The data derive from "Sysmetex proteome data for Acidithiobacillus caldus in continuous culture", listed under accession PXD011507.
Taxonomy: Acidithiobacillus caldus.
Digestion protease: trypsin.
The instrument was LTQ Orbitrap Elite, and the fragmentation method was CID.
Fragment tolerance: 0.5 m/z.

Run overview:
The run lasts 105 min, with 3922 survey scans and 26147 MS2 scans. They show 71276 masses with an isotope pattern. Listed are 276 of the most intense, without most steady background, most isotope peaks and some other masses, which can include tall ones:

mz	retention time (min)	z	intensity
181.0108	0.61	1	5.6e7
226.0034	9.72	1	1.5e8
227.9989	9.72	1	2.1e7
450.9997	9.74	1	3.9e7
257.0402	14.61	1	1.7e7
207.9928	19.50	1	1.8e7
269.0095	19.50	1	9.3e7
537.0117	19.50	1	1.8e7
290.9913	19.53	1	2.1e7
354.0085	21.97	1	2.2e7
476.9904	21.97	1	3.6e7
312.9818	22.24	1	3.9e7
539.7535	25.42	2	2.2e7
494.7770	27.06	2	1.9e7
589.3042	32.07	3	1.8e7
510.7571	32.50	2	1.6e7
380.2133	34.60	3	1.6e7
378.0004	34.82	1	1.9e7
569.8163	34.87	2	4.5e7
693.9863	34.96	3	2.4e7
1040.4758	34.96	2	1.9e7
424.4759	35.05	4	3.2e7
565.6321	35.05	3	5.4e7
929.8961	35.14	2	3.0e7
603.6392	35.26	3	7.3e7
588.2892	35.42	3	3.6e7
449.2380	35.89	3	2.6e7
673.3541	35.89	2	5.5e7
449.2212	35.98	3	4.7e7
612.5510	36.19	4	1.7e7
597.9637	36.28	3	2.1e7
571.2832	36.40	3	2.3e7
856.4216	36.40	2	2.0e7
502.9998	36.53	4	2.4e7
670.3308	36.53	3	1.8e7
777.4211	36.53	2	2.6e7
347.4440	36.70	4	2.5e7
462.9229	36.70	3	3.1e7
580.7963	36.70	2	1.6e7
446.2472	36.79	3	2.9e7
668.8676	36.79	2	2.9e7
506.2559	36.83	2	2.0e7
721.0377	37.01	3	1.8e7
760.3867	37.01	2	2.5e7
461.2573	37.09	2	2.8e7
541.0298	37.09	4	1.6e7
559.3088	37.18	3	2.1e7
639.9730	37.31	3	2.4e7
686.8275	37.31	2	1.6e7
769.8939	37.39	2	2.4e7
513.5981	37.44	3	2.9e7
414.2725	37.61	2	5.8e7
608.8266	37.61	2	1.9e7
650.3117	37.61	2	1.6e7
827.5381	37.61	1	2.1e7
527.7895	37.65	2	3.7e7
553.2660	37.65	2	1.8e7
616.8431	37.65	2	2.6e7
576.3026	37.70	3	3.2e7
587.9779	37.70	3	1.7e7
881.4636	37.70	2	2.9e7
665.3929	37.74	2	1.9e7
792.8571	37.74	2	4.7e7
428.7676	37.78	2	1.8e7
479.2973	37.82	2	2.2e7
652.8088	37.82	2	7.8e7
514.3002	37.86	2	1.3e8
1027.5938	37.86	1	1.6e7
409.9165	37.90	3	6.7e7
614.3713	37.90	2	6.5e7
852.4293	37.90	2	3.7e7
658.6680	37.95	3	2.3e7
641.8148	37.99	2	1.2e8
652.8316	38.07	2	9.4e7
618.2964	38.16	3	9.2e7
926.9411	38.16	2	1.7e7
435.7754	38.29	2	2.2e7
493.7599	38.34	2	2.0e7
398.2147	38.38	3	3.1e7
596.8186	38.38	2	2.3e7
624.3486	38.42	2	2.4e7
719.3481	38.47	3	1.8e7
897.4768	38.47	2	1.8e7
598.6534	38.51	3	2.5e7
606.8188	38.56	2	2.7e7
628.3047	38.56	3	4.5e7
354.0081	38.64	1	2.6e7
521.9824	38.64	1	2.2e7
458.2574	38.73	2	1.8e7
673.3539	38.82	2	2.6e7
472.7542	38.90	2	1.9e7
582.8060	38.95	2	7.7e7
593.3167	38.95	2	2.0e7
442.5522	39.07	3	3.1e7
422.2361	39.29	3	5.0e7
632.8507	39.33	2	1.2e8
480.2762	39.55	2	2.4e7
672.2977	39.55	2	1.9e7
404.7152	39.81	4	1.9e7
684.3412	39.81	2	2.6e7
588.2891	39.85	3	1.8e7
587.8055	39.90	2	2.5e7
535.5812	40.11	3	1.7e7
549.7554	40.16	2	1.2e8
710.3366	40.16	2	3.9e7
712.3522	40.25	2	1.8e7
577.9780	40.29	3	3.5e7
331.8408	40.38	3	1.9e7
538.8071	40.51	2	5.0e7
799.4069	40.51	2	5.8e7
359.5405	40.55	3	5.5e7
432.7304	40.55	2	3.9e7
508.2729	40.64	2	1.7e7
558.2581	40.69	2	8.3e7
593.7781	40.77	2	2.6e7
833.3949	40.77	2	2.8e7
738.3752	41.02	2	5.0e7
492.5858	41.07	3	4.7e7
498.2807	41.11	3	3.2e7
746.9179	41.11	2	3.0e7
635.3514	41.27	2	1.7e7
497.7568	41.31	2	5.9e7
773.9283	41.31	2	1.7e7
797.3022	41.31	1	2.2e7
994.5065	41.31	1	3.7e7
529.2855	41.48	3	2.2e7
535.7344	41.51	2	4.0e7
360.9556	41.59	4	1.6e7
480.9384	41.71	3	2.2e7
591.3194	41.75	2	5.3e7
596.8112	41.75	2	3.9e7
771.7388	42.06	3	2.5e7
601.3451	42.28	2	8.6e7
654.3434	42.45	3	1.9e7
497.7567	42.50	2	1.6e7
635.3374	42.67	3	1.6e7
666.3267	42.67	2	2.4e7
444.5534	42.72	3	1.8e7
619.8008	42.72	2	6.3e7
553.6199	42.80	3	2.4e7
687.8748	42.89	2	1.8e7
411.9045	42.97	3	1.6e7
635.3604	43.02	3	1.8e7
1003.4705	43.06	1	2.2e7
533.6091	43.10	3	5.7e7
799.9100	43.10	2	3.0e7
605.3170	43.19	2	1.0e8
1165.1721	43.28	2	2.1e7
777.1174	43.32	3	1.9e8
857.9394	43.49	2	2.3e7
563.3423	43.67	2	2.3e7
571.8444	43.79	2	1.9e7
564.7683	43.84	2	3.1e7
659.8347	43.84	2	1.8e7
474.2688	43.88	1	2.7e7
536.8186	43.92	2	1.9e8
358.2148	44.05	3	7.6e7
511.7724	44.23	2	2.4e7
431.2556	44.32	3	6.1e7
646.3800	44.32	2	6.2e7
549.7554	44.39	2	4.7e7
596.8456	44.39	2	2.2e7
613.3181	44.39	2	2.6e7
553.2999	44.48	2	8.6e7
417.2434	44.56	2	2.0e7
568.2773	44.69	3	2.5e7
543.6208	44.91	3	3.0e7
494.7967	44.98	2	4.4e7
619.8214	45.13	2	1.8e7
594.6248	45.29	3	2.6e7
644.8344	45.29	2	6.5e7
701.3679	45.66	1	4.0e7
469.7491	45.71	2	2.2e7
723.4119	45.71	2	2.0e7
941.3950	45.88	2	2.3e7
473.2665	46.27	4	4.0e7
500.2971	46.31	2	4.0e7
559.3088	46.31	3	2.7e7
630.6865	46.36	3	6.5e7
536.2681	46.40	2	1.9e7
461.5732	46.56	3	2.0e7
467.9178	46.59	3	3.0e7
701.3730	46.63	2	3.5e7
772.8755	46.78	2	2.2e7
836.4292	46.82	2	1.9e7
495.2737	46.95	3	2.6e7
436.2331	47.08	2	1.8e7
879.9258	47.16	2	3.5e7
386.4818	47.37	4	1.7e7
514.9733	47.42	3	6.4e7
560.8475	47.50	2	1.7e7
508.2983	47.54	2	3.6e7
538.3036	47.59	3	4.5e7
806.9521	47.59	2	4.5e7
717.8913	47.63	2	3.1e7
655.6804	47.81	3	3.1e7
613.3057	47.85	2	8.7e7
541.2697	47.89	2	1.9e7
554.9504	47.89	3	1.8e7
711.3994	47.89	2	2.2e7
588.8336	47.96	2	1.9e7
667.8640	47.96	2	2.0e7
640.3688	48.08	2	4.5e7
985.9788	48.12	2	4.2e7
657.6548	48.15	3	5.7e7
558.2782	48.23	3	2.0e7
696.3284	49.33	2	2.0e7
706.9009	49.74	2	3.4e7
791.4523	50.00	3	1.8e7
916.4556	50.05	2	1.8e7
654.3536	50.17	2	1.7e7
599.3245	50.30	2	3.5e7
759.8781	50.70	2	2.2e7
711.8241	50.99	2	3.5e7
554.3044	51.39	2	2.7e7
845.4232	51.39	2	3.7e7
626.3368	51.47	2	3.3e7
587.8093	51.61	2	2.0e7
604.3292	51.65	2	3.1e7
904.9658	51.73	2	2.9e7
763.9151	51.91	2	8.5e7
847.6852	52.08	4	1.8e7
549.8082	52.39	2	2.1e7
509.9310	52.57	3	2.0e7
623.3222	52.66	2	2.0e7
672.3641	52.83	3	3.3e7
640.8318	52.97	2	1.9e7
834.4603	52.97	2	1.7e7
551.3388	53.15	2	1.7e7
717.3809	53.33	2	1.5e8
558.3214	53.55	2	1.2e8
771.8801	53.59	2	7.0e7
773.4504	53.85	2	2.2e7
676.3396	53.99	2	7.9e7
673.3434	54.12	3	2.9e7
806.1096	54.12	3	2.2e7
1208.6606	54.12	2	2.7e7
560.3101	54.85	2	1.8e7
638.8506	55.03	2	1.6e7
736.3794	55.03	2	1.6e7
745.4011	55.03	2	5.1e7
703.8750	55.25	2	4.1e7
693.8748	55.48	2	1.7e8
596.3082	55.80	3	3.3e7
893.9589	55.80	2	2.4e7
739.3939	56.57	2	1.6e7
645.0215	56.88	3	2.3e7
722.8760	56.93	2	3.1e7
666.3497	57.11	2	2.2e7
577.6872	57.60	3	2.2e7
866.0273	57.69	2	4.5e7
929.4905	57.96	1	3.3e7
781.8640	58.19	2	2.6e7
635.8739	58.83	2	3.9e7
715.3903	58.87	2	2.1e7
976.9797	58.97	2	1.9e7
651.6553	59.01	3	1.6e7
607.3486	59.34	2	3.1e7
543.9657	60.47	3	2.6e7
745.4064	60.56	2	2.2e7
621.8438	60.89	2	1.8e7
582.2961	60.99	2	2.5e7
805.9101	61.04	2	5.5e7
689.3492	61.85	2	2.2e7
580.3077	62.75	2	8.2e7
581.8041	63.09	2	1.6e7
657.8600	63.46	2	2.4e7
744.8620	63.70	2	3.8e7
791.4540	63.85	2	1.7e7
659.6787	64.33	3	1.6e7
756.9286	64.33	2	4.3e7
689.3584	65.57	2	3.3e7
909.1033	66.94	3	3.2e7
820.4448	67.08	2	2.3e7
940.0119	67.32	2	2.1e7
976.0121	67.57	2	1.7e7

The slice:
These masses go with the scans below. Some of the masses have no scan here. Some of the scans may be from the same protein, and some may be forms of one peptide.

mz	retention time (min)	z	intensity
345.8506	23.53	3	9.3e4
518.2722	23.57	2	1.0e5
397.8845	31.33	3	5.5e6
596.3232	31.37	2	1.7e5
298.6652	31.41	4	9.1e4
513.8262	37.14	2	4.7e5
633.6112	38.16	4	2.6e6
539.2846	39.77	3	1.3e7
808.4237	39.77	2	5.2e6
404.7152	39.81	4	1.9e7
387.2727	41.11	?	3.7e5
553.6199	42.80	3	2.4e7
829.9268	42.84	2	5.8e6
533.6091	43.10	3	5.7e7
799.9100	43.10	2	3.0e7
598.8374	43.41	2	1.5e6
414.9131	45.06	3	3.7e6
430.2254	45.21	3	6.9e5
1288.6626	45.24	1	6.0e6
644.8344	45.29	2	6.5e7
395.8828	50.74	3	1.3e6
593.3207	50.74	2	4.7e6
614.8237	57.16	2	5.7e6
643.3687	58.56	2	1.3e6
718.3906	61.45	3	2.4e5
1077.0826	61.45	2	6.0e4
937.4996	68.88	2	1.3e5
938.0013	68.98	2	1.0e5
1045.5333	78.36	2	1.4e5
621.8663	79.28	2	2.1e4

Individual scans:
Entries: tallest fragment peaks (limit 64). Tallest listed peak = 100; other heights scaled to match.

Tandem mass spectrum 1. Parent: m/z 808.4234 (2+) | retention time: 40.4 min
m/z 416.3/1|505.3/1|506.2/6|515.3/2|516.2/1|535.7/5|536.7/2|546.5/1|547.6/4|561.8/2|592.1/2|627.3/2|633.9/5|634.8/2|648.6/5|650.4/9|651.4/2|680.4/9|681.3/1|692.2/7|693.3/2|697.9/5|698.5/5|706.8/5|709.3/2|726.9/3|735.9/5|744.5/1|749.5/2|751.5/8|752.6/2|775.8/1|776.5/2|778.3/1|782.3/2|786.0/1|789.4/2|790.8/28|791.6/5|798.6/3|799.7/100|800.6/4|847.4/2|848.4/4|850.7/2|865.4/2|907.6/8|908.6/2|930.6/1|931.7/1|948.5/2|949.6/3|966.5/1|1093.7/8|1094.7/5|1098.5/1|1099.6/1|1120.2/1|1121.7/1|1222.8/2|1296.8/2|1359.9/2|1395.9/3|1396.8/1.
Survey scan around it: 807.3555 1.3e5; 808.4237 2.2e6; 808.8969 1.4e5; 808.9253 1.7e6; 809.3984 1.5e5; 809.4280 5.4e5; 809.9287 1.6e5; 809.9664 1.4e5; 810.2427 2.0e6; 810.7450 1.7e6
Best hit: QQHEWGVTPHLVGK, 0.99
From: Thiosulfohydrolase SoxB (BAE27_09475, A0A1E7YLY7)
Peaks accounted for:
m/z 506.2: b4-NH3
m/z 650.4: y6
m/z 651.4: y6 iso1
m/z 680.4: y12²⁺
m/z 692.2: b5-NH3
m/z 693.3: b5-NH3 iso1
m/z 751.5: y7
m/z 752.6: y7 iso1
m/z 799.7: precursor-H2O²⁺
m/z 848.4: b7-NH3
m/z 865.4: b7
m/z 907.6: y9
m/z 908.6: y9 iso1
m/z 949.6: b8-NH3
m/z 1093.7: y10
m/z 1094.7: y10 iso1
m/z 1222.8: y11
m/z 1395.9: b12-NH3
m/z 1396.8: b12-NH3 iso1

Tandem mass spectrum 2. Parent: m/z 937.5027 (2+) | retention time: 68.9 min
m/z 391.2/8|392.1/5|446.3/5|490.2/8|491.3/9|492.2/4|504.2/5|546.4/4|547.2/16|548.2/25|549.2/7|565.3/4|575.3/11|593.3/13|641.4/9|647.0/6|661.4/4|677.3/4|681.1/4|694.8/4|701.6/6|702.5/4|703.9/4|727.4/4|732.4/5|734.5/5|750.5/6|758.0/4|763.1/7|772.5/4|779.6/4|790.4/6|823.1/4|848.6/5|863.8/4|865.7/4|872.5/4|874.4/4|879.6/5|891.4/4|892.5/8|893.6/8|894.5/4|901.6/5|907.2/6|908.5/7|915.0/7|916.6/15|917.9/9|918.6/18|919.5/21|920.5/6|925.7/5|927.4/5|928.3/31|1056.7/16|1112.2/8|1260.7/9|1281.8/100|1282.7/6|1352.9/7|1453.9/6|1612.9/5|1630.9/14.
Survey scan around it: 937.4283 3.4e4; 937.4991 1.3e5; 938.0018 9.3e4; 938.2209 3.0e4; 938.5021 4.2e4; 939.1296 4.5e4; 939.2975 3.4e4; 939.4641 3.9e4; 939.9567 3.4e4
Best hit: YWATAPQPVQDFLLPK, 0.99
From: Nitroreductase (BAE30_06650, A0A1E7YX50)
Peaks accounted for:
m/z 504.2: b4-H2O
m/z 565.3: a5
m/z 575.3: b5-H2O
m/z 593.3: b5
m/z 641.4: y11²⁺
m/z 732.4: y6
m/z 763.1: y14²⁺
m/z 790.4: a7
m/z 928.3: precursor-H2O²⁺
m/z 1056.7: y9
m/z 1281.8: y11
m/z 1282.7: y11 iso1
m/z 1352.9: y12
m/z 1453.9: y13
m/z 1612.9: b14-H2O
m/z 1630.9: b14

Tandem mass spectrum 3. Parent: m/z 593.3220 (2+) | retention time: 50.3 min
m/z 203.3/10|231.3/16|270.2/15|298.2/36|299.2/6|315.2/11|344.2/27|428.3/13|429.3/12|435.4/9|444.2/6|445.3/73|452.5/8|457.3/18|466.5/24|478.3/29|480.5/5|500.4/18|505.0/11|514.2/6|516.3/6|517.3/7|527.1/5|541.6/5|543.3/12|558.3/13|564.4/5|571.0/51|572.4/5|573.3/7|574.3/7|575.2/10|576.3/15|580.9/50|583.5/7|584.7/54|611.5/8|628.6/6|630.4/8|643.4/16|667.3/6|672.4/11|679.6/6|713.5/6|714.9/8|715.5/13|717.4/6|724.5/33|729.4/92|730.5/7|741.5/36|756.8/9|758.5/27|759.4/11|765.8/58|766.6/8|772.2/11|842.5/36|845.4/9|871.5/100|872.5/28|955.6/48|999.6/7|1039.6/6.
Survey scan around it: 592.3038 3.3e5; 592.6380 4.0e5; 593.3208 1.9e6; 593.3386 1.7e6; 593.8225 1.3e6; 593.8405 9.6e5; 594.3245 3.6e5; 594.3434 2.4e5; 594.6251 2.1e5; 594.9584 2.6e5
Best hit: WKLDYYGIK, 0.99
From: Thiosulfohydrolase SoxB (BAE27_09475, A0A1E7YLY7)
Peaks accounted for:
m/z 298.2: b2-NH3
m/z 315.2: b2
m/z 428.3: b3
m/z 435.4: b6²⁺
m/z 480.5: y4
m/z 500.4: y8²⁺
m/z 543.3: b4
m/z 584.7: precursor-H2O²⁺
m/z 643.4: y5
m/z 758.5: y6
m/z 759.4: y6 iso1
m/z 871.5: y7
m/z 872.5: y7 iso1
m/z 999.6: y8
m/z 1039.6: b8

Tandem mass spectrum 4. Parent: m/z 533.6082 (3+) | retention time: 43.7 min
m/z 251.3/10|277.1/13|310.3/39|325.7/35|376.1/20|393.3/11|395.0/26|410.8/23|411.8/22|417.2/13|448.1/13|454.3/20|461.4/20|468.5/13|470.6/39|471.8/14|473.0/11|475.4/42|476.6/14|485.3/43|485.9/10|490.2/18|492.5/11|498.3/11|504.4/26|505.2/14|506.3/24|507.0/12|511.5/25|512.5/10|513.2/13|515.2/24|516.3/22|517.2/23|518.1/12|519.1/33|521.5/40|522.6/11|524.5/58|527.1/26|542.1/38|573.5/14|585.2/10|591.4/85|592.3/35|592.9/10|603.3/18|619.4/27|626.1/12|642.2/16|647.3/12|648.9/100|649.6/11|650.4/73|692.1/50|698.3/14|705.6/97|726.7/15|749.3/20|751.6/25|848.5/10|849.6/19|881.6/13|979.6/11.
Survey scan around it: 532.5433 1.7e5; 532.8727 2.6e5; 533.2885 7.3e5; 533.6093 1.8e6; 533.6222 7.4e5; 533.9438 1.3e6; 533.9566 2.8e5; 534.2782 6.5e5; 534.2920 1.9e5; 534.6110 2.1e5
Relative to scan 1, this peptide measures about 17.03 Da lighter. Shared peaks include that scan's y6 and y7. Moved by the same mass: that scan's b7 to 848.5.
Best hit: [Gln->pyro-Glu]-QQHEWGVTPHLVGK, 0.99
From: Thiosulfohydrolase SoxB (BAE27_09475, A0A1E7YLY7)
Peaks accounted for:
m/z 325.7: y6²⁺
m/z 454.3: y9²⁺ or y12³⁺
m/z 475.4: b8²⁺
m/z 485.3: b13³⁺
m/z 506.3: b4
m/z 648.9: b11²⁺
m/z 650.4: y6
m/z 692.1: b5
m/z 698.3: b12²⁺
m/z 749.3: b6
m/z 751.6: y7
m/z 848.5: b7

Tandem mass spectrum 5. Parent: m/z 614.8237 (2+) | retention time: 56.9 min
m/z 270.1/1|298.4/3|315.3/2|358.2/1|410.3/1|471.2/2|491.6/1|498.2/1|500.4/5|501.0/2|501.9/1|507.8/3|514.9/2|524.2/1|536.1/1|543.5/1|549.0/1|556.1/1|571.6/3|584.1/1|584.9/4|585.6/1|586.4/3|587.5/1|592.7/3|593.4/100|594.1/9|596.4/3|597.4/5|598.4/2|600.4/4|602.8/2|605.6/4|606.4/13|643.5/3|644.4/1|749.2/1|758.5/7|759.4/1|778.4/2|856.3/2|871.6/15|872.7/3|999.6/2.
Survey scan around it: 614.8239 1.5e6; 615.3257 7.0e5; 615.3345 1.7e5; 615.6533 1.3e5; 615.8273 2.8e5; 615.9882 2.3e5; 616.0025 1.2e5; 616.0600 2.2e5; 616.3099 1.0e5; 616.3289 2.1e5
Relative to scan 3, this peptide measures about 43.00 Da heavier. Shared peaks include scan 3's y5, y6, y7, y8 and y8²⁺. Moved by the same mass: that scan's b3 to 471.2, b4 to 586.4.
Best hit: [Carbamyl]-WKLDYYGIK, 0.85
From: Thiosulfohydrolase SoxB (BAE27_09475, A0A1E7YLY7)
Peaks accounted for:
m/z 471.2: b3
m/z 500.4: y8²⁺
m/z 586.4: b4
m/z 587.5: b4 iso1
m/z 643.5: y5
m/z 644.4: y5 iso1
m/z 758.5: y6
m/z 759.4: y6 iso1
m/z 871.6: y7
m/z 872.7: y7 iso1
m/z 999.6: y8

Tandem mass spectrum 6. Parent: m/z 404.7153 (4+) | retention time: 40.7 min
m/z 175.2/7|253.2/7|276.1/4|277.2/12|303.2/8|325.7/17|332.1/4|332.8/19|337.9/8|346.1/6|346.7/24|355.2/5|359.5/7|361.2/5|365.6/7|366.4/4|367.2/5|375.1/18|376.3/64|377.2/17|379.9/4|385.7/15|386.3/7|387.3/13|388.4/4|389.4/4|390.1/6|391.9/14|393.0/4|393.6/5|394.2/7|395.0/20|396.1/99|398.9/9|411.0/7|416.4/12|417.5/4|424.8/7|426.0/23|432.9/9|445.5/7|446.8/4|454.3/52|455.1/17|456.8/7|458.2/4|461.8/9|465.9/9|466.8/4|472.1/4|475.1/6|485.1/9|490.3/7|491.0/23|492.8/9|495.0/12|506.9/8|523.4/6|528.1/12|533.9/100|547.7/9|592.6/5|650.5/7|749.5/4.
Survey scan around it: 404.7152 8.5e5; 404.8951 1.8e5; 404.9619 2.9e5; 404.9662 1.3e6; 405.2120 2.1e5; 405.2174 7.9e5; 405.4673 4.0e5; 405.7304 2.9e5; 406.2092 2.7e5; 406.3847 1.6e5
Best hit: QQHEWGVTPHLVGK, 0.99
From: Thiosulfohydrolase SoxB (BAE27_09475, A0A1E7YLY7)
Peaks accounted for:
m/z 277.2: y5²⁺
m/z 303.2: y3
m/z 325.7: y6²⁺
m/z 376.3: y7²⁺
m/z 394.2: b3
m/z 416.4: y4
m/z 417.5: y4 iso1
m/z 426.0: y8²⁺
m/z 454.3: y9²⁺
m/z 547.7: y10²⁺
m/z 650.5: y6

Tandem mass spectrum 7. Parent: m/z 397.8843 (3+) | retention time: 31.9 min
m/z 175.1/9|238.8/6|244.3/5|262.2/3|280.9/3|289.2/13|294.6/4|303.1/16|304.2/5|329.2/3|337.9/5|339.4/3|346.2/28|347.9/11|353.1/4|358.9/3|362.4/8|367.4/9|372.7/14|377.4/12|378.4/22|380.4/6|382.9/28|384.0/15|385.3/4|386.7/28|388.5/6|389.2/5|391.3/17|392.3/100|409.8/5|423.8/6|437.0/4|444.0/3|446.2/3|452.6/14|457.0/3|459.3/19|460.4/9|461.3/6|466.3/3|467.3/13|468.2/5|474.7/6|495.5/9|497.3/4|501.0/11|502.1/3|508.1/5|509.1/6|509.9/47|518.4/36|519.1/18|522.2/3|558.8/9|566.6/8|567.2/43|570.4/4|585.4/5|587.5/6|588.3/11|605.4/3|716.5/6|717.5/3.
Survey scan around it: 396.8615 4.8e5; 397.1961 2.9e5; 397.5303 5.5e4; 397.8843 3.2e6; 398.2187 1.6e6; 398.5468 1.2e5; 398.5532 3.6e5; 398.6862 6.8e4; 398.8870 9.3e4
Best hit: RYREQLGNR, 0.99
From: Thiosulfohydrolase SoxB (BAE27_09475, A0A1E7YLY7)
Peaks accounted for:
m/z 175.1: y1
m/z 289.2: y2
m/z 303.1: b4²⁺ or b2-NH3
m/z 346.2: y3
m/z 367.4: b5²⁺
m/z 392.3: precursor-H2O³⁺
m/z 437.0: y7²⁺
m/z 452.6: b7²⁺
m/z 459.3: y4
m/z 518.4: y8²⁺
m/z 605.4: b4

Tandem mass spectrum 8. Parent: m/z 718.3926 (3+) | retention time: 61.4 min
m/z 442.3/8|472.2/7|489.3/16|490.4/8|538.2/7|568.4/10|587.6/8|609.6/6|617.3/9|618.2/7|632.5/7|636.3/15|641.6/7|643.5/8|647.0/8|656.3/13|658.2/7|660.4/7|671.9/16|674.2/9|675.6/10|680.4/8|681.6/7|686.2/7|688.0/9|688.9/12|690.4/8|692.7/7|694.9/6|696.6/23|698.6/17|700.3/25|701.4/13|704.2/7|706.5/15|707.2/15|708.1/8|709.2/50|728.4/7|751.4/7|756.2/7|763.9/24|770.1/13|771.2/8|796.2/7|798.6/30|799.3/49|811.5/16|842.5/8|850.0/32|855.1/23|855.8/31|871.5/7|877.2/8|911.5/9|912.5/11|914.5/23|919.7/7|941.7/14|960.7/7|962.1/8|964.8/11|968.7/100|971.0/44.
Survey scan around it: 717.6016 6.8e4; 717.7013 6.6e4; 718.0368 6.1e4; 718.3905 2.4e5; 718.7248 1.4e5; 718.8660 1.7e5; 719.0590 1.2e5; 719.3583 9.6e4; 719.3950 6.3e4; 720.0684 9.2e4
Best hit: VLLETAALAPSAYNIQHWR, 0.99
From: Nitroreductase (BAE30_06650, A0A1E7YX50)
Peaks accounted for:
m/z 636.3: y10²⁺
m/z 671.9: y11²⁺
m/z 680.4: b7-H2O
m/z 728.4: y12²⁺
m/z 763.9: y13²⁺
m/z 799.3: y14²⁺
m/z 811.5: b8
m/z 850.0: y15²⁺
m/z 914.5: y16²⁺
m/z 971.0: y17²⁺

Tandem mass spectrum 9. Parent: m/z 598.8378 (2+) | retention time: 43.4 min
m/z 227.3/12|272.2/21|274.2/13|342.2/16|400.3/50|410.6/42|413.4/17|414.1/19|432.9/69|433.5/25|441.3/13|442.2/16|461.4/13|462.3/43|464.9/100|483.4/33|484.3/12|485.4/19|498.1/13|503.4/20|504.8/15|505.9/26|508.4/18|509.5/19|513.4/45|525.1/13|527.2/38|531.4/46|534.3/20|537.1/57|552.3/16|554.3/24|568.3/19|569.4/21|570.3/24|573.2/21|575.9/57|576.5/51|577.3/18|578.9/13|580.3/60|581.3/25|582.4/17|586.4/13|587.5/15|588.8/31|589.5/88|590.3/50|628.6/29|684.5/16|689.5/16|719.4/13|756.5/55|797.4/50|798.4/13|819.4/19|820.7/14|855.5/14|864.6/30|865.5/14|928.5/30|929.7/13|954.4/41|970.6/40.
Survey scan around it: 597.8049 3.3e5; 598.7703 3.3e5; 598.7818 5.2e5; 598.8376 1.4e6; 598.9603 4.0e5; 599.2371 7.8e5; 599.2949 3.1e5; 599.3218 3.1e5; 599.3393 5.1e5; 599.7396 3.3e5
Best hit: ILDVQDPQLR, 0.99
From: Nitroreductase (BAE30_06650, A0A1E7YX50)
Peaks accounted for:
m/z 227.3: b2
m/z 342.2: b3
m/z 413.4: a4
m/z 441.3: b4
m/z 513.4: y4
m/z 552.3: b5-NH3
m/z 569.4: b5
m/z 628.6: y5
m/z 684.5: b6
m/z 756.5: y6
m/z 855.5: y7
m/z 970.6: y8

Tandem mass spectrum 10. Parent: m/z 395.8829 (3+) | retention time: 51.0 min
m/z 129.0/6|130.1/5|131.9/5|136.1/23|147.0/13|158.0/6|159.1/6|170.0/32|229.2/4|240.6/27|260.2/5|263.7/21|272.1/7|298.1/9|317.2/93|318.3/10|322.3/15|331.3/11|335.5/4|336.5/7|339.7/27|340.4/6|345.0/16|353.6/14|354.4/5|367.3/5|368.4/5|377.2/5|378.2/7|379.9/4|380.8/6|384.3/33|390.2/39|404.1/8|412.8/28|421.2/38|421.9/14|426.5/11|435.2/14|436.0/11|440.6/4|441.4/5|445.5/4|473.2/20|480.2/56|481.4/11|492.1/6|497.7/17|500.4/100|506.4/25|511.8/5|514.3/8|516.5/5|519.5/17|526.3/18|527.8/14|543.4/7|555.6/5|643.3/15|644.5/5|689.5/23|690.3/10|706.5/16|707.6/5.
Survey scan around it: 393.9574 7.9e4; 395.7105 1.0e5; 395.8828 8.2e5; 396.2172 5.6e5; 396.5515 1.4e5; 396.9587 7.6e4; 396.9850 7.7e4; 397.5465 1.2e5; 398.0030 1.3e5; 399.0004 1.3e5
Same neutral mass as scan 3, at another charge. Recurring here: that scan's b4, b6²⁺, y4, y5 and y8²⁺.
Best hit: WKLDYYGIK, 0.99
From: Thiosulfohydrolase SoxB (BAE27_09475, A0A1E7YLY7)
Peaks accounted for:
m/z 136.1: immonium Y
m/z 147.0: y1
m/z 240.6: y4²⁺
m/z 260.2: y2
m/z 272.1: b4²⁺
m/z 298.1: b2-NH3
m/z 317.2: y3
m/z 322.3: y5²⁺
m/z 353.6: b5²⁺
m/z 379.9: y6²⁺
m/z 390.2: precursor-H2O³⁺
m/z 435.2: b6²⁺
m/z 480.2: y4
m/z 481.4: y4 iso1
m/z 500.4: y8²⁺
m/z 543.4: b4
m/z 643.3: y5
m/z 644.5: y5 iso1
m/z 706.5: b5
m/z 707.6: b5 iso1

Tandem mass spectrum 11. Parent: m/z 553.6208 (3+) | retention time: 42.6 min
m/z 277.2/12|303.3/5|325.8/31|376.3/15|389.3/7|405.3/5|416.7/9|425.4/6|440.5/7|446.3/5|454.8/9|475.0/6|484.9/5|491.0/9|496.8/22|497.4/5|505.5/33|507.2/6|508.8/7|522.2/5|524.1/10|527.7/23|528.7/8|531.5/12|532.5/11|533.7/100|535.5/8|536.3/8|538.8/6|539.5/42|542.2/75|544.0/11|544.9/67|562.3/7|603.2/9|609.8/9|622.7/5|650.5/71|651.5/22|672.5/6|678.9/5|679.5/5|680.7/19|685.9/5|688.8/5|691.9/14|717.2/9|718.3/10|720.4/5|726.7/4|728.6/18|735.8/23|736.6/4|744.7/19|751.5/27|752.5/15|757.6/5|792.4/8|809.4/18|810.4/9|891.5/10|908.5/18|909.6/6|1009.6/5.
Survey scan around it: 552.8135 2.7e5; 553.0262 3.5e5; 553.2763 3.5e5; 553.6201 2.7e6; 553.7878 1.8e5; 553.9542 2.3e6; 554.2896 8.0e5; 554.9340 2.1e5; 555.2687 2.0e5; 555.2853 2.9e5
Relative to scan 1, the neutral mass is about 43.01 Da heavier. Shared peaks include scan 1's y6, y7 and y12²⁺. Moved by the same mass: scan 1's b7 to 908.5.
Best hit: [Carbamyl]-QQHEWGVTPHLVGK, 0.85
From: Thiosulfohydrolase SoxB (BAE27_09475, A0A1E7YLY7)
Peaks accounted for:
m/z 277.2: y5²⁺
m/z 303.3: y3
m/z 325.8: y6²⁺
m/z 376.3: y7²⁺
m/z 405.3: b6²⁺
m/z 505.5: b8²⁺
m/z 535.5: y5-H2O
m/z 544.9: b9-H2O²⁺
m/z 650.5: y6
m/z 651.5: y6 iso1
m/z 678.9: b11²⁺
m/z 680.7: y12²⁺
m/z 728.6: b12²⁺
m/z 744.7: y13²⁺
m/z 751.5: y7
m/z 752.5: y7 iso1
m/z 792.4: b6-NH3
m/z 809.4: b6
m/z 810.4: b6 iso1
m/z 891.5: b7-NH3
m/z 908.5: b7
m/z 909.6: b7 iso1
m/z 1009.6: b8

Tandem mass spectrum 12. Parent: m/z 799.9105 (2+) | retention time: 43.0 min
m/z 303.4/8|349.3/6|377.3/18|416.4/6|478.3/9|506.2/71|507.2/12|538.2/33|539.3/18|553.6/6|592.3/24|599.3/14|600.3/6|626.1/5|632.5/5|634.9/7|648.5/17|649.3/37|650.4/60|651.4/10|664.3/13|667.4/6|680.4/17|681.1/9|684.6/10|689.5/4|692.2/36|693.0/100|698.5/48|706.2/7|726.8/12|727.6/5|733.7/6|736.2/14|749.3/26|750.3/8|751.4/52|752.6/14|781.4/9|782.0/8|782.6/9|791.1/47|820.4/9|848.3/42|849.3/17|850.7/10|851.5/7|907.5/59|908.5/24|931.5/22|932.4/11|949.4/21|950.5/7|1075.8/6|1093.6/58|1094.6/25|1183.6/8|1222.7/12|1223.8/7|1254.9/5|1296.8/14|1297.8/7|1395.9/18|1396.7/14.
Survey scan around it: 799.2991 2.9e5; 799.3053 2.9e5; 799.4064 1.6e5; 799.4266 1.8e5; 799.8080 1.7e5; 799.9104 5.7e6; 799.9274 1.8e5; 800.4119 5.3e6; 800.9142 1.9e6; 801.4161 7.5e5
Same neutral mass as scan 4, at another charge. Shared peaks include that scan's b4, b5, b6, b7, b12²⁺, y6 and y7.
Best hit: [Gln->pyro-Glu]-QQHEWGVTPHLVGK, 0.99
From: Thiosulfohydrolase SoxB (BAE27_09475, A0A1E7YLY7)
Peaks accounted for:
m/z 303.4: y3
m/z 349.3: a3
m/z 377.3: b3
m/z 506.2: b4
m/z 507.2: b4 iso1
m/z 592.3: b10²⁺
m/z 650.4: y6
m/z 651.4: y6 iso1
m/z 664.3: a5
m/z 680.4: y12²⁺
m/z 692.2: b5
m/z 698.5: b12²⁺
m/z 726.8: b13²⁺
m/z 749.3: b6
m/z 750.3: b6 iso1
m/z 751.4: y7
m/z 752.6: y7 iso1
m/z 791.1: precursor-H2O²⁺
m/z 820.4: a7
m/z 848.3: b7
m/z 849.3: b7 iso1
m/z 907.5: y9
m/z 908.5: y9 iso1
m/z 949.4: b8
m/z 950.5: b8 iso1
m/z 1093.6: y10
m/z 1094.6: y10 iso1
m/z 1183.6: b10
m/z 1222.7: y11
m/z 1223.8: y11 iso1

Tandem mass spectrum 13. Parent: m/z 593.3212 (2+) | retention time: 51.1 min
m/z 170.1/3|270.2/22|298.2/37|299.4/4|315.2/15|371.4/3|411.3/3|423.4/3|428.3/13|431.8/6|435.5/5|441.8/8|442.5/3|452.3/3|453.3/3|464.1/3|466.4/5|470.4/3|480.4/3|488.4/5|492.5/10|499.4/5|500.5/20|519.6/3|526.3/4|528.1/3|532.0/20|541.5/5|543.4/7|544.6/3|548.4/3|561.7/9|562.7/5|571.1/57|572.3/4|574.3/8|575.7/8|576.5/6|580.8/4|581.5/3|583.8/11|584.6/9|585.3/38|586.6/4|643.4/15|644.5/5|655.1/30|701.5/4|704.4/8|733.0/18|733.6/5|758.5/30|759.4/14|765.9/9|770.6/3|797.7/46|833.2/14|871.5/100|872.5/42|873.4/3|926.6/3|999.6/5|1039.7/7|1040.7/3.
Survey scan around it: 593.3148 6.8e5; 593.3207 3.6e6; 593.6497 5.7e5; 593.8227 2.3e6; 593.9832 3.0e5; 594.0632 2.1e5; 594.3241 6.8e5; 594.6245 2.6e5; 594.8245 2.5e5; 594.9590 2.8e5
The same neutral mass as scan 10, at another charge and at about the same time. Shared peaks include that scan's b4, y4, y5 and y8²⁺.
Best hit: WKLDYYGIK, 0.99
From: Thiosulfohydrolase SoxB (BAE27_09475, A0A1E7YLY7)
Peaks accounted for:
m/z 298.2: b2-NH3
m/z 315.2: b2
m/z 411.3: b3-NH3
m/z 428.3: b3
m/z 480.4: y4
m/z 500.5: y8²⁺
m/z 526.3: b4-NH3
m/z 543.4: b4
m/z 544.6: b4 iso1
m/z 585.3: precursor-NH3²⁺
m/z 643.4: y5
m/z 644.5: y5 iso1
m/z 758.5: y6
m/z 759.4: y6 iso1
m/z 871.5: y7
m/z 872.5: y7 iso1
m/z 926.6: b7
m/z 999.6: y8
m/z 1039.7: b8
m/z 1040.7: b8 iso1

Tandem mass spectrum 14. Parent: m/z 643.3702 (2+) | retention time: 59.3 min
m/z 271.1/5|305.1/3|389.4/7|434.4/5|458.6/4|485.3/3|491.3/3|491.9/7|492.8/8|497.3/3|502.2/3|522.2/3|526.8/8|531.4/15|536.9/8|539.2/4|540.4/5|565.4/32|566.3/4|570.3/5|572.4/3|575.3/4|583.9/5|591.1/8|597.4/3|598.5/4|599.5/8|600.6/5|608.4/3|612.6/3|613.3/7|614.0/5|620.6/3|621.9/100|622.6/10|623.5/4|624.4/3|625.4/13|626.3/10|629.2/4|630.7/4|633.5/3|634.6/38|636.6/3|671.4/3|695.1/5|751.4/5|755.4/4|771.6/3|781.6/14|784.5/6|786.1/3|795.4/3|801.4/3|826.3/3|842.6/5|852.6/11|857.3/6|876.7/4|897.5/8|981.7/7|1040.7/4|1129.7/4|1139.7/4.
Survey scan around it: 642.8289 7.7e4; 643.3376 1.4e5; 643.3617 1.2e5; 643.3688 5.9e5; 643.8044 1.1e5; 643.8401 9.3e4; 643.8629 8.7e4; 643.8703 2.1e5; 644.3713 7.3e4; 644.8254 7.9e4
Best hit: [Carbamyl]-IGGYAHIATLVK, 0.85
From: Thiosulfohydrolase SoxB (BAE27_09475, A0A1E7YLY7)
Peaks accounted for:
m/z 271.1: b3
m/z 434.4: b4
m/z 531.4: y5
m/z 536.9: y10²⁺
m/z 565.4: y11²⁺
m/z 625.4: b6-NH3
m/z 634.6: precursor-H2O²⁺
m/z 755.4: b7
m/z 781.6: y7
m/z 826.3: b8
m/z 852.6: y8
m/z 1040.7: b10
m/z 1129.7: y11
m/z 1139.7: b11

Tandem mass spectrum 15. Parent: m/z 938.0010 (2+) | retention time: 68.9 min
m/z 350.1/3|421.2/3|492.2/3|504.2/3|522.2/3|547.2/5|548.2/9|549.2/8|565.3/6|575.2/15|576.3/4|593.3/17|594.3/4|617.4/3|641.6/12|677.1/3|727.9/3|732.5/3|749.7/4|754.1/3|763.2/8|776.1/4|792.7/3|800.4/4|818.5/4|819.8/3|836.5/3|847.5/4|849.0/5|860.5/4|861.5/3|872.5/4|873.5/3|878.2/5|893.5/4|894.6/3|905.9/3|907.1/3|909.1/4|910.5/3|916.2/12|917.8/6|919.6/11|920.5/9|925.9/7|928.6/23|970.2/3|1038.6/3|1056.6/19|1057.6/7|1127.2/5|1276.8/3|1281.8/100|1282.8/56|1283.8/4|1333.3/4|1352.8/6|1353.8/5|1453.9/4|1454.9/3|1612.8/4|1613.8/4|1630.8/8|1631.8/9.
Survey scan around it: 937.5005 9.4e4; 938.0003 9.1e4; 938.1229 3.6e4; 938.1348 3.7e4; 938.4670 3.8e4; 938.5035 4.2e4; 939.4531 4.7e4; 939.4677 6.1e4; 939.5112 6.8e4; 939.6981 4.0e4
Best hit: YWATAPQPVQDFLLPK selected as M+1, 0.99
From: Nitroreductase (BAE30_06650, A0A1E7YX50)
Peaks accounted for:
m/z 350.1: b2
m/z 421.2: b3
m/z 504.2: b4-H2O
m/z 522.2: b4
m/z 565.3: a5
m/z 575.2: b5-H2O
m/z 593.3: b5
m/z 594.3: b5 iso1
m/z 617.4: y5
m/z 641.6: y11²⁺
m/z 732.5: y6
m/z 800.4: b7-H2O
m/z 818.5: b7
m/z 860.5: y7
m/z 861.5: y7 iso1
m/z 928.6: precursor-H2O²⁺
m/z 1038.6: y9-H2O
m/z 1056.6: y9
m/z 1057.6: y9 iso1
m/z 1281.8: y11
m/z 1282.8: y11 iso1
m/z 1352.8: y12
m/z 1353.8: y12 iso1
m/z 1453.9: y13
m/z 1454.9: y13 iso1
m/z 1612.8: b14-H2O
m/z 1630.8: b14
m/z 1631.8: b14 iso1

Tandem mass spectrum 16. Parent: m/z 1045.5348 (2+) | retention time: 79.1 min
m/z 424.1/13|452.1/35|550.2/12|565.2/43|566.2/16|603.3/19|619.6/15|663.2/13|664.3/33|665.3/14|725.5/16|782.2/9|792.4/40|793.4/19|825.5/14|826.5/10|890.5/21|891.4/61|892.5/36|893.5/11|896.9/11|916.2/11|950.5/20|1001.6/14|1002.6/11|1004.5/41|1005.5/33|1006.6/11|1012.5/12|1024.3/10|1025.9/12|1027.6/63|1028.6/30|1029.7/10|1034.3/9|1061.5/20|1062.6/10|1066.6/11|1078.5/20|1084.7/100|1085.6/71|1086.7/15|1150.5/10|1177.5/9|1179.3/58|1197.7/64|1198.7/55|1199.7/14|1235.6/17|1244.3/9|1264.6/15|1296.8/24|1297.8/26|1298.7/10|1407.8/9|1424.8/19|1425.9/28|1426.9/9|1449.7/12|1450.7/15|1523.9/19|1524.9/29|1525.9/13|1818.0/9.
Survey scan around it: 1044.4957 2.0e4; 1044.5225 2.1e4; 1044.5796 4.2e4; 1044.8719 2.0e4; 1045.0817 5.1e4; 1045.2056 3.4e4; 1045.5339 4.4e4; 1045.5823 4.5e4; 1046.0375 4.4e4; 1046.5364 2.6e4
Best hit: AILLDGGDAWQGSATSLWTK, 0.90
From: Thiosulfohydrolase SoxB (BAE27_09475, A0A1E7YLY7)
Peaks accounted for:
m/z 565.2: b6-H2O
m/z 566.2: b6-H2O iso1
m/z 896.9: y17²⁺
m/z 950.5: y9
m/z 1012.5: b10
m/z 1061.5: y10-NH3
m/z 1062.6: y10-NH3 iso1
m/z 1078.5: y10
m/z 1197.7: b12
m/z 1198.7: b12 iso1
m/z 1264.6: y11
m/z 1450.7: y13

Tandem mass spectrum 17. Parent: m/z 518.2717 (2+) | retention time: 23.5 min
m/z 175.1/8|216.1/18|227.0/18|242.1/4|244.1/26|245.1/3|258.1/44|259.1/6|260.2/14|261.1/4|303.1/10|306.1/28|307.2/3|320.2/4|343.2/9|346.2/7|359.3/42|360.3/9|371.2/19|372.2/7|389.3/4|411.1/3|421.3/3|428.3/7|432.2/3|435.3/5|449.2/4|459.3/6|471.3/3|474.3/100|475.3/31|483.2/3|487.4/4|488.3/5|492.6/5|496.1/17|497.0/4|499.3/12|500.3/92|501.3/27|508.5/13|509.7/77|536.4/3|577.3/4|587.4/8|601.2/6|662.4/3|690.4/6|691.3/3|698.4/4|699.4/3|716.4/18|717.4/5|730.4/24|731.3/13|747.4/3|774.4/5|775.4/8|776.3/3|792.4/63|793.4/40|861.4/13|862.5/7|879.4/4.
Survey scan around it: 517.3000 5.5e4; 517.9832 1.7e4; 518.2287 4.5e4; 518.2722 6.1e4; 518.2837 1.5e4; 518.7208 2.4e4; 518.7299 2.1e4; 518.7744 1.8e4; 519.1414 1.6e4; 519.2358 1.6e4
Against scan 7, the neutral mass is about 156.10 Da lighter. Recurring here: scan 7's y1, y3 and y4. Shifted by that mass: scan 7's b4 to 449.2 (b3 here).
Best hit: YREQLGNR, 0.99
From: Thiosulfohydrolase SoxB (BAE27_09475, A0A1E7YLY7)
Peaks accounted for:
m/z 175.1: y1
m/z 303.1: b2-NH3
m/z 320.2: b2
m/z 346.2: y3
m/z 421.3: a3
m/z 432.2: b3-NH3
m/z 449.2: b3
m/z 459.3: y4
m/z 509.7: precursor-H2O²⁺
m/z 577.3: b4
m/z 587.4: y5
m/z 662.4: a5
m/z 690.4: b5
m/z 691.3: b5 iso1
m/z 698.4: y6-H2O
m/z 716.4: y6
m/z 717.4: y6 iso1
m/z 730.4: b6-NH3
m/z 731.3: b6-NH3 iso1
m/z 747.4: b6
m/z 861.4: b7
m/z 862.5: b7 iso1

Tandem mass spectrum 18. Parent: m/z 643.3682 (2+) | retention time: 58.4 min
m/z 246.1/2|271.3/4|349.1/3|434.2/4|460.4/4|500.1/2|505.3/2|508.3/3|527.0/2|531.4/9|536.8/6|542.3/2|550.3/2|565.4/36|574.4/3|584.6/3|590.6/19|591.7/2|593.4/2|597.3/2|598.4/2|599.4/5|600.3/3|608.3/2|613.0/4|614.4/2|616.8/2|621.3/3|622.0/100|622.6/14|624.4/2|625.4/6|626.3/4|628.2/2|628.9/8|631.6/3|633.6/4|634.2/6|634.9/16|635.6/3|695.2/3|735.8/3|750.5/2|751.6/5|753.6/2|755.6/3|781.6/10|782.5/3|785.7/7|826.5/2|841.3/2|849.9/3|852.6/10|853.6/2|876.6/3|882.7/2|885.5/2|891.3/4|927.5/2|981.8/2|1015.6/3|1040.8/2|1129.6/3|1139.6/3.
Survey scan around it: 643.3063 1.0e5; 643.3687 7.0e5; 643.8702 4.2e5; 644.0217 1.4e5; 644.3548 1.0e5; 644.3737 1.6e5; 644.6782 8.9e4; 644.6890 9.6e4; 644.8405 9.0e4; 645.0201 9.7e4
The same precursor as scan 14. The peaks in common include that scan's b8, b11, y5, y7, y8, y10²⁺, y11 and y11²⁺.
Best hit: [Carbamyl]-IGGYAHIATLVK, 0.90
From: Thiosulfohydrolase SoxB (BAE27_09475, A0A1E7YLY7)
Peaks accounted for:
m/z 271.3: b3
m/z 434.2: b4
m/z 460.4: y4
m/z 505.3: b5
m/z 531.4: y5
m/z 536.8: y10²⁺
m/z 565.4: y11²⁺
m/z 614.4: a6
m/z 781.6: y7
m/z 782.5: y7 iso1
m/z 826.5: b8
m/z 852.6: y8
m/z 853.6: y8 iso1
m/z 927.5: b9
m/z 1015.6: y9
m/z 1129.6: y11
m/z 1139.6: b11

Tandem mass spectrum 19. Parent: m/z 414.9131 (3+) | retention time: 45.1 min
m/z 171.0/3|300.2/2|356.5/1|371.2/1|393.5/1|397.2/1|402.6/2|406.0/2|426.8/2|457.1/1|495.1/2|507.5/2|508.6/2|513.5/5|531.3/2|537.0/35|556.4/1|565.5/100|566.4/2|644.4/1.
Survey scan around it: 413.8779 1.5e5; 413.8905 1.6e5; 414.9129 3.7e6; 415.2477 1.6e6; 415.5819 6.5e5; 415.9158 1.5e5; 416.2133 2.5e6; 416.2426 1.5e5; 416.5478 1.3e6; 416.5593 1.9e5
Best hit: IGGYAHIATLVK, 0.99
From: Thiosulfohydrolase SoxB (BAE27_09475, A0A1E7YLY7)
Peaks accounted for:
m/z 171.0: b2
m/z 508.6: y9²⁺
m/z 513.5: y5-H2O
m/z 537.0: y10²⁺
m/z 565.5: y11²⁺

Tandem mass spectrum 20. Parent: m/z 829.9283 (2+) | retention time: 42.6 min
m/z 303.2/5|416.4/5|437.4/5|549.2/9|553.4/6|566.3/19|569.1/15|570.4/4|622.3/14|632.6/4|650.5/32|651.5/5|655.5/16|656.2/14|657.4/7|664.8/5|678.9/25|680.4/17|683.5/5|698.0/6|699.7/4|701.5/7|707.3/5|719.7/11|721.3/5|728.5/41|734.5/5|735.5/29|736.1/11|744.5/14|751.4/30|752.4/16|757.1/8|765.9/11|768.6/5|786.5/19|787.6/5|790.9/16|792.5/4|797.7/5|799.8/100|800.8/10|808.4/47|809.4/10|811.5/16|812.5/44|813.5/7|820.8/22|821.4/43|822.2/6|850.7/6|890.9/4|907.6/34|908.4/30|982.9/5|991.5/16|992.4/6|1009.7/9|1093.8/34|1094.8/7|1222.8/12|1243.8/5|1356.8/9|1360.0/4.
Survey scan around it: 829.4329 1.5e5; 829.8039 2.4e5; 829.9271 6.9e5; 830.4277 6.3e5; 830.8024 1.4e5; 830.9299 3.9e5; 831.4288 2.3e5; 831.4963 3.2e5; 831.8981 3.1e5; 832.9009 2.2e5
The same neutral mass as scan 11, in a different charge state and at about the same time. Recurring here: scan 11's b6, b11²⁺, b12²⁺, y3, y6, y7, y12²⁺ and y13²⁺.
Best hit: [Carbamyl]-QQHEWGVTPHLVGK, 0.80
From: Thiosulfohydrolase SoxB (BAE27_09475, A0A1E7YLY7), if the peptide is right
Peaks accounted for:
m/z 303.2: y3
m/z 416.4: y4
m/z 549.2: b4-NH3
m/z 553.4: y5
m/z 566.3: b4
m/z 622.3: b10²⁺
m/z 632.6: y6-H2O
m/z 650.5: y6
m/z 651.5: y6 iso1
m/z 678.9: b11²⁺
m/z 680.4: y12²⁺
m/z 728.5: b12²⁺
m/z 735.5: y13-H2O²⁺ or b5-NH3
m/z 744.5: y13²⁺
m/z 751.4: y7
m/z 752.4: b5
m/z 757.1: b13²⁺
m/z 809.4: b6
m/z 821.4: precursor-H2O²⁺
m/z 907.6: y9
m/z 991.5: b8-H2O
m/z 1093.8: y10
m/z 1094.8: y10 iso1
m/z 1222.8: y11
m/z 1356.8: b11

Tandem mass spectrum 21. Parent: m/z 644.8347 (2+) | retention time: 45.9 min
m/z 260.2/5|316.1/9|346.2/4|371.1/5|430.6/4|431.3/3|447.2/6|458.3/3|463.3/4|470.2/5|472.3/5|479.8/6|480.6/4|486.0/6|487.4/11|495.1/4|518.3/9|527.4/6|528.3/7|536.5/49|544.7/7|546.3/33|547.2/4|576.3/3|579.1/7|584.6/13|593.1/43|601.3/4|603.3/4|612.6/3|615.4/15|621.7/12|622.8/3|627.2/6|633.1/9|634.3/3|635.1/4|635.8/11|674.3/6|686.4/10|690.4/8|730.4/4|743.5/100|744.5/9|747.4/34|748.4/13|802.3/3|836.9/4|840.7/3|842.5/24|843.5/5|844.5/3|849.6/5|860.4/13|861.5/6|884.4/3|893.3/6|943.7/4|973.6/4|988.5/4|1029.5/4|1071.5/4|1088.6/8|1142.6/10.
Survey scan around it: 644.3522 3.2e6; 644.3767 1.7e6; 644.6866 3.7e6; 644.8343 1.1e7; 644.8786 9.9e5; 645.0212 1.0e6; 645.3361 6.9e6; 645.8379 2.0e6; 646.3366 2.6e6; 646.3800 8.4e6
Best hit: AEDMVGAQNLLK, 0.99
From: Thiosulfohydrolase SoxB (BAE27_09475, A0A1E7YLY7)
Peaks accounted for:
m/z 260.2: y2
m/z 316.1: b3
m/z 447.2: b4
m/z 470.2: y4-NH3
m/z 487.4: y4
m/z 518.3: a5
m/z 528.3: b5-H2O
m/z 546.3: b5
m/z 547.2: b5 iso1
m/z 603.3: b6
m/z 615.4: y5
m/z 635.8: precursor-H2O²⁺
m/z 674.3: b7
m/z 686.4: y6
m/z 743.5: y7
m/z 744.5: y7 iso1
m/z 802.3: b8
m/z 842.5: y8
m/z 843.5: y8 iso1
m/z 973.6: y9
m/z 1029.5: b10
m/z 1071.5: y10-NH3
m/z 1088.6: y10
m/z 1142.6: b11

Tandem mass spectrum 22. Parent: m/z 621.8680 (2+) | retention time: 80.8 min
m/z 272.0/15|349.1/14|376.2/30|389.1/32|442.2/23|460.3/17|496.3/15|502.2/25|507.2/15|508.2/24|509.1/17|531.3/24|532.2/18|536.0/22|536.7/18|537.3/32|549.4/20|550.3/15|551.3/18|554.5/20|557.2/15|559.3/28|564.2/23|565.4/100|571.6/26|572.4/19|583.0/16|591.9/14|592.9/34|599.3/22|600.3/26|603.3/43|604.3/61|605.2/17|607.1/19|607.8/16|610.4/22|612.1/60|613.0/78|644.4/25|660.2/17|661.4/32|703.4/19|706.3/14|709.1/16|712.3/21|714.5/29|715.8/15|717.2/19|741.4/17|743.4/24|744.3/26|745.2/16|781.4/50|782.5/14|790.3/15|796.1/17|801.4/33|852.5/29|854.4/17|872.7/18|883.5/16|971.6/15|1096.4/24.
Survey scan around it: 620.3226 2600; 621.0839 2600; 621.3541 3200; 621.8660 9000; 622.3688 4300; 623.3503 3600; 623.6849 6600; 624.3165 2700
The same neutral mass as scan 19, in a different charge state, but 36 min later. The peaks in common include that scan's y9²⁺, y10²⁺ and y11²⁺.
Best hit: IGGYAHIATLVK, 0.99
From: Thiosulfohydrolase SoxB (BAE27_09475, A0A1E7YLY7)
Peaks accounted for:
m/z 442.2: y4-H2O
m/z 460.3: y4
m/z 508.2: y9²⁺
m/z 531.3: y5
m/z 537.3: y10²⁺
m/z 565.4: y11²⁺
m/z 599.3: b6
m/z 613.0: precursor-H2O²⁺
m/z 644.4: y6
m/z 712.3: b7
m/z 781.4: y7
m/z 782.5: y7 iso1
m/z 852.5: y8

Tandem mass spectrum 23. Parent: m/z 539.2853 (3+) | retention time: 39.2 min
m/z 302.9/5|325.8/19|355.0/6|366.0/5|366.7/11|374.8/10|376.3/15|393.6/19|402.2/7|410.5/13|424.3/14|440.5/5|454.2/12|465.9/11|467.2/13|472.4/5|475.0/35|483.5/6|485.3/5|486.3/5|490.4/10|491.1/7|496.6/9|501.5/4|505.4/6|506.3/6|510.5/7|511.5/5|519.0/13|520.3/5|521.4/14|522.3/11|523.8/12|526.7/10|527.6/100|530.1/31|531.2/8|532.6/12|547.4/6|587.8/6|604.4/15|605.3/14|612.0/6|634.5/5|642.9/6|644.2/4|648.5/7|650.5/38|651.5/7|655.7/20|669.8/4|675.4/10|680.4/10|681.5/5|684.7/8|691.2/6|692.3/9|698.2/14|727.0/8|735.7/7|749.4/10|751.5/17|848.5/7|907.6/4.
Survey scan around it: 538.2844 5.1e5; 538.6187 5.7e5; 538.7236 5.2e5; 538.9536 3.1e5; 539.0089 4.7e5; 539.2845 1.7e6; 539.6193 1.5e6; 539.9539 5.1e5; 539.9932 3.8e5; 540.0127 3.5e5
Same neutral mass as scan 1, in a different charge state. The peaks in common include scan 1's y6, y7, y9 and y12²⁺.
Best hit: QQHEWGVTPHLVGK, 0.99
From: Thiosulfohydrolase SoxB (BAE27_09475, A0A1E7YLY7)
Peaks accounted for:
m/z 325.8: y6²⁺
m/z 376.3: y7²⁺ or b3-H2O
m/z 424.3: b7-H2O²⁺
m/z 454.2: y9²⁺ or y12³⁺
m/z 475.0: b8-H2O²⁺
m/z 532.6: b9²⁺
m/z 547.4: y10²⁺
m/z 612.0: y11²⁺
m/z 650.5: y6
m/z 651.5: y6 iso1
m/z 680.4: y12²⁺
m/z 692.3: b5-NH3
m/z 749.4: b6-NH3
m/z 751.5: y7
m/z 907.6: y9

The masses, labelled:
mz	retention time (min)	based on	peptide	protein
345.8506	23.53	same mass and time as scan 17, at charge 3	YREQLGNR	Thiosulfohydrolase SoxB (A0A1E7YLY7)
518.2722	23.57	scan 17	YREQLGNR	Thiosulfohydrolase SoxB (A0A1E7YLY7)
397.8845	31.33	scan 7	RYREQLGNR	Thiosulfohydrolase SoxB (A0A1E7YLY7)
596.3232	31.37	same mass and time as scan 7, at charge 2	RYREQLGNR	Thiosulfohydrolase SoxB (A0A1E7YLY7)
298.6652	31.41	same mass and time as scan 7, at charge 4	RYREQLGNR	Thiosulfohydrolase SoxB (A0A1E7YLY7)
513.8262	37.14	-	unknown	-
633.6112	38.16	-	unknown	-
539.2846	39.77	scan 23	QQHEWGVTPHLVGK	Thiosulfohydrolase SoxB (A0A1E7YLY7)
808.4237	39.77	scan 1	QQHEWGVTPHLVGK	Thiosulfohydrolase SoxB (A0A1E7YLY7)
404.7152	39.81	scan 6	QQHEWGVTPHLVGK	Thiosulfohydrolase SoxB (A0A1E7YLY7)
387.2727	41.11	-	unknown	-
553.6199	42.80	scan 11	[Carbamyl]-QQHEWGVTPHLVGK	Thiosulfohydrolase SoxB (A0A1E7YLY7)
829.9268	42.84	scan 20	[Carbamyl]-QQHEWGVTPHLVGK (uncertain)	Thiosulfohydrolase SoxB (A0A1E7YLY7), if the peptide is right
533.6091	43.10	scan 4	[Gln->pyro-Glu]-QQHEWGVTPHLVGK	Thiosulfohydrolase SoxB (A0A1E7YLY7)
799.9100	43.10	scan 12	[Gln->pyro-Glu]-QQHEWGVTPHLVGK	Thiosulfohydrolase SoxB (A0A1E7YLY7)
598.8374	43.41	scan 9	ILDVQDPQLR	Nitroreductase (A0A1E7YX50)
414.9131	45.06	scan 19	IGGYAHIATLVK	Thiosulfohydrolase SoxB (A0A1E7YLY7)
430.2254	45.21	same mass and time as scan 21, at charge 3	AEDMVGAQNLLK	Thiosulfohydrolase SoxB (A0A1E7YLY7)
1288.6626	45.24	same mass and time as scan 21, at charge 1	AEDMVGAQNLLK	Thiosulfohydrolase SoxB (A0A1E7YLY7)
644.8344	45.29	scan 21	AEDMVGAQNLLK	Thiosulfohydrolase SoxB (A0A1E7YLY7)
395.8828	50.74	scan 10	WKLDYYGIK	Thiosulfohydrolase SoxB (A0A1E7YLY7)
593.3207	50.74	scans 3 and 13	WKLDYYGIK	Thiosulfohydrolase SoxB (A0A1E7YLY7)
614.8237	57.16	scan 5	[Carbamyl]-WKLDYYGIK	Thiosulfohydrolase SoxB (A0A1E7YLY7)
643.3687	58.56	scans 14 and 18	[Carbamyl]-IGGYAHIATLVK	Thiosulfohydrolase SoxB (A0A1E7YLY7)
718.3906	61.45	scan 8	VLLETAALAPSAYNIQHWR	Nitroreductase (A0A1E7YX50)
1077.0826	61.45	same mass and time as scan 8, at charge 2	VLLETAALAPSAYNIQHWR	Nitroreductase (A0A1E7YX50)
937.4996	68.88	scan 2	YWATAPQPVQDFLLPK	Nitroreductase (A0A1E7YX50)
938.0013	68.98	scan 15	YWATAPQPVQDFLLPK selected as M+1	Nitroreductase (A0A1E7YX50)
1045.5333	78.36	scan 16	AILLDGGDAWQGSATSLWTK	Thiosulfohydrolase SoxB (A0A1E7YLY7)
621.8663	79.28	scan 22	IGGYAHIATLVK	Thiosulfohydrolase SoxB (A0A1E7YLY7)

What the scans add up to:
- Scans 1, 3, 4, 5, 6, 7, 10, 11, 12, 13, 14, 16, 17, 18, 19, 21, 22 and 23: 7 peptides of Thiosulfohydrolase SoxB (BAE27_09475, A0A1E7YLY7). These scans cover residues 65-87 and 111-163 of its 569 residues. Scan 20 may belong here too.
- Scans 2, 8, 9 and 15: 3 peptides of Nitroreductase (BAE30_06650, A0A1E7YX50). These scans cover residues 29-57 and 93-108 of its 199 residues.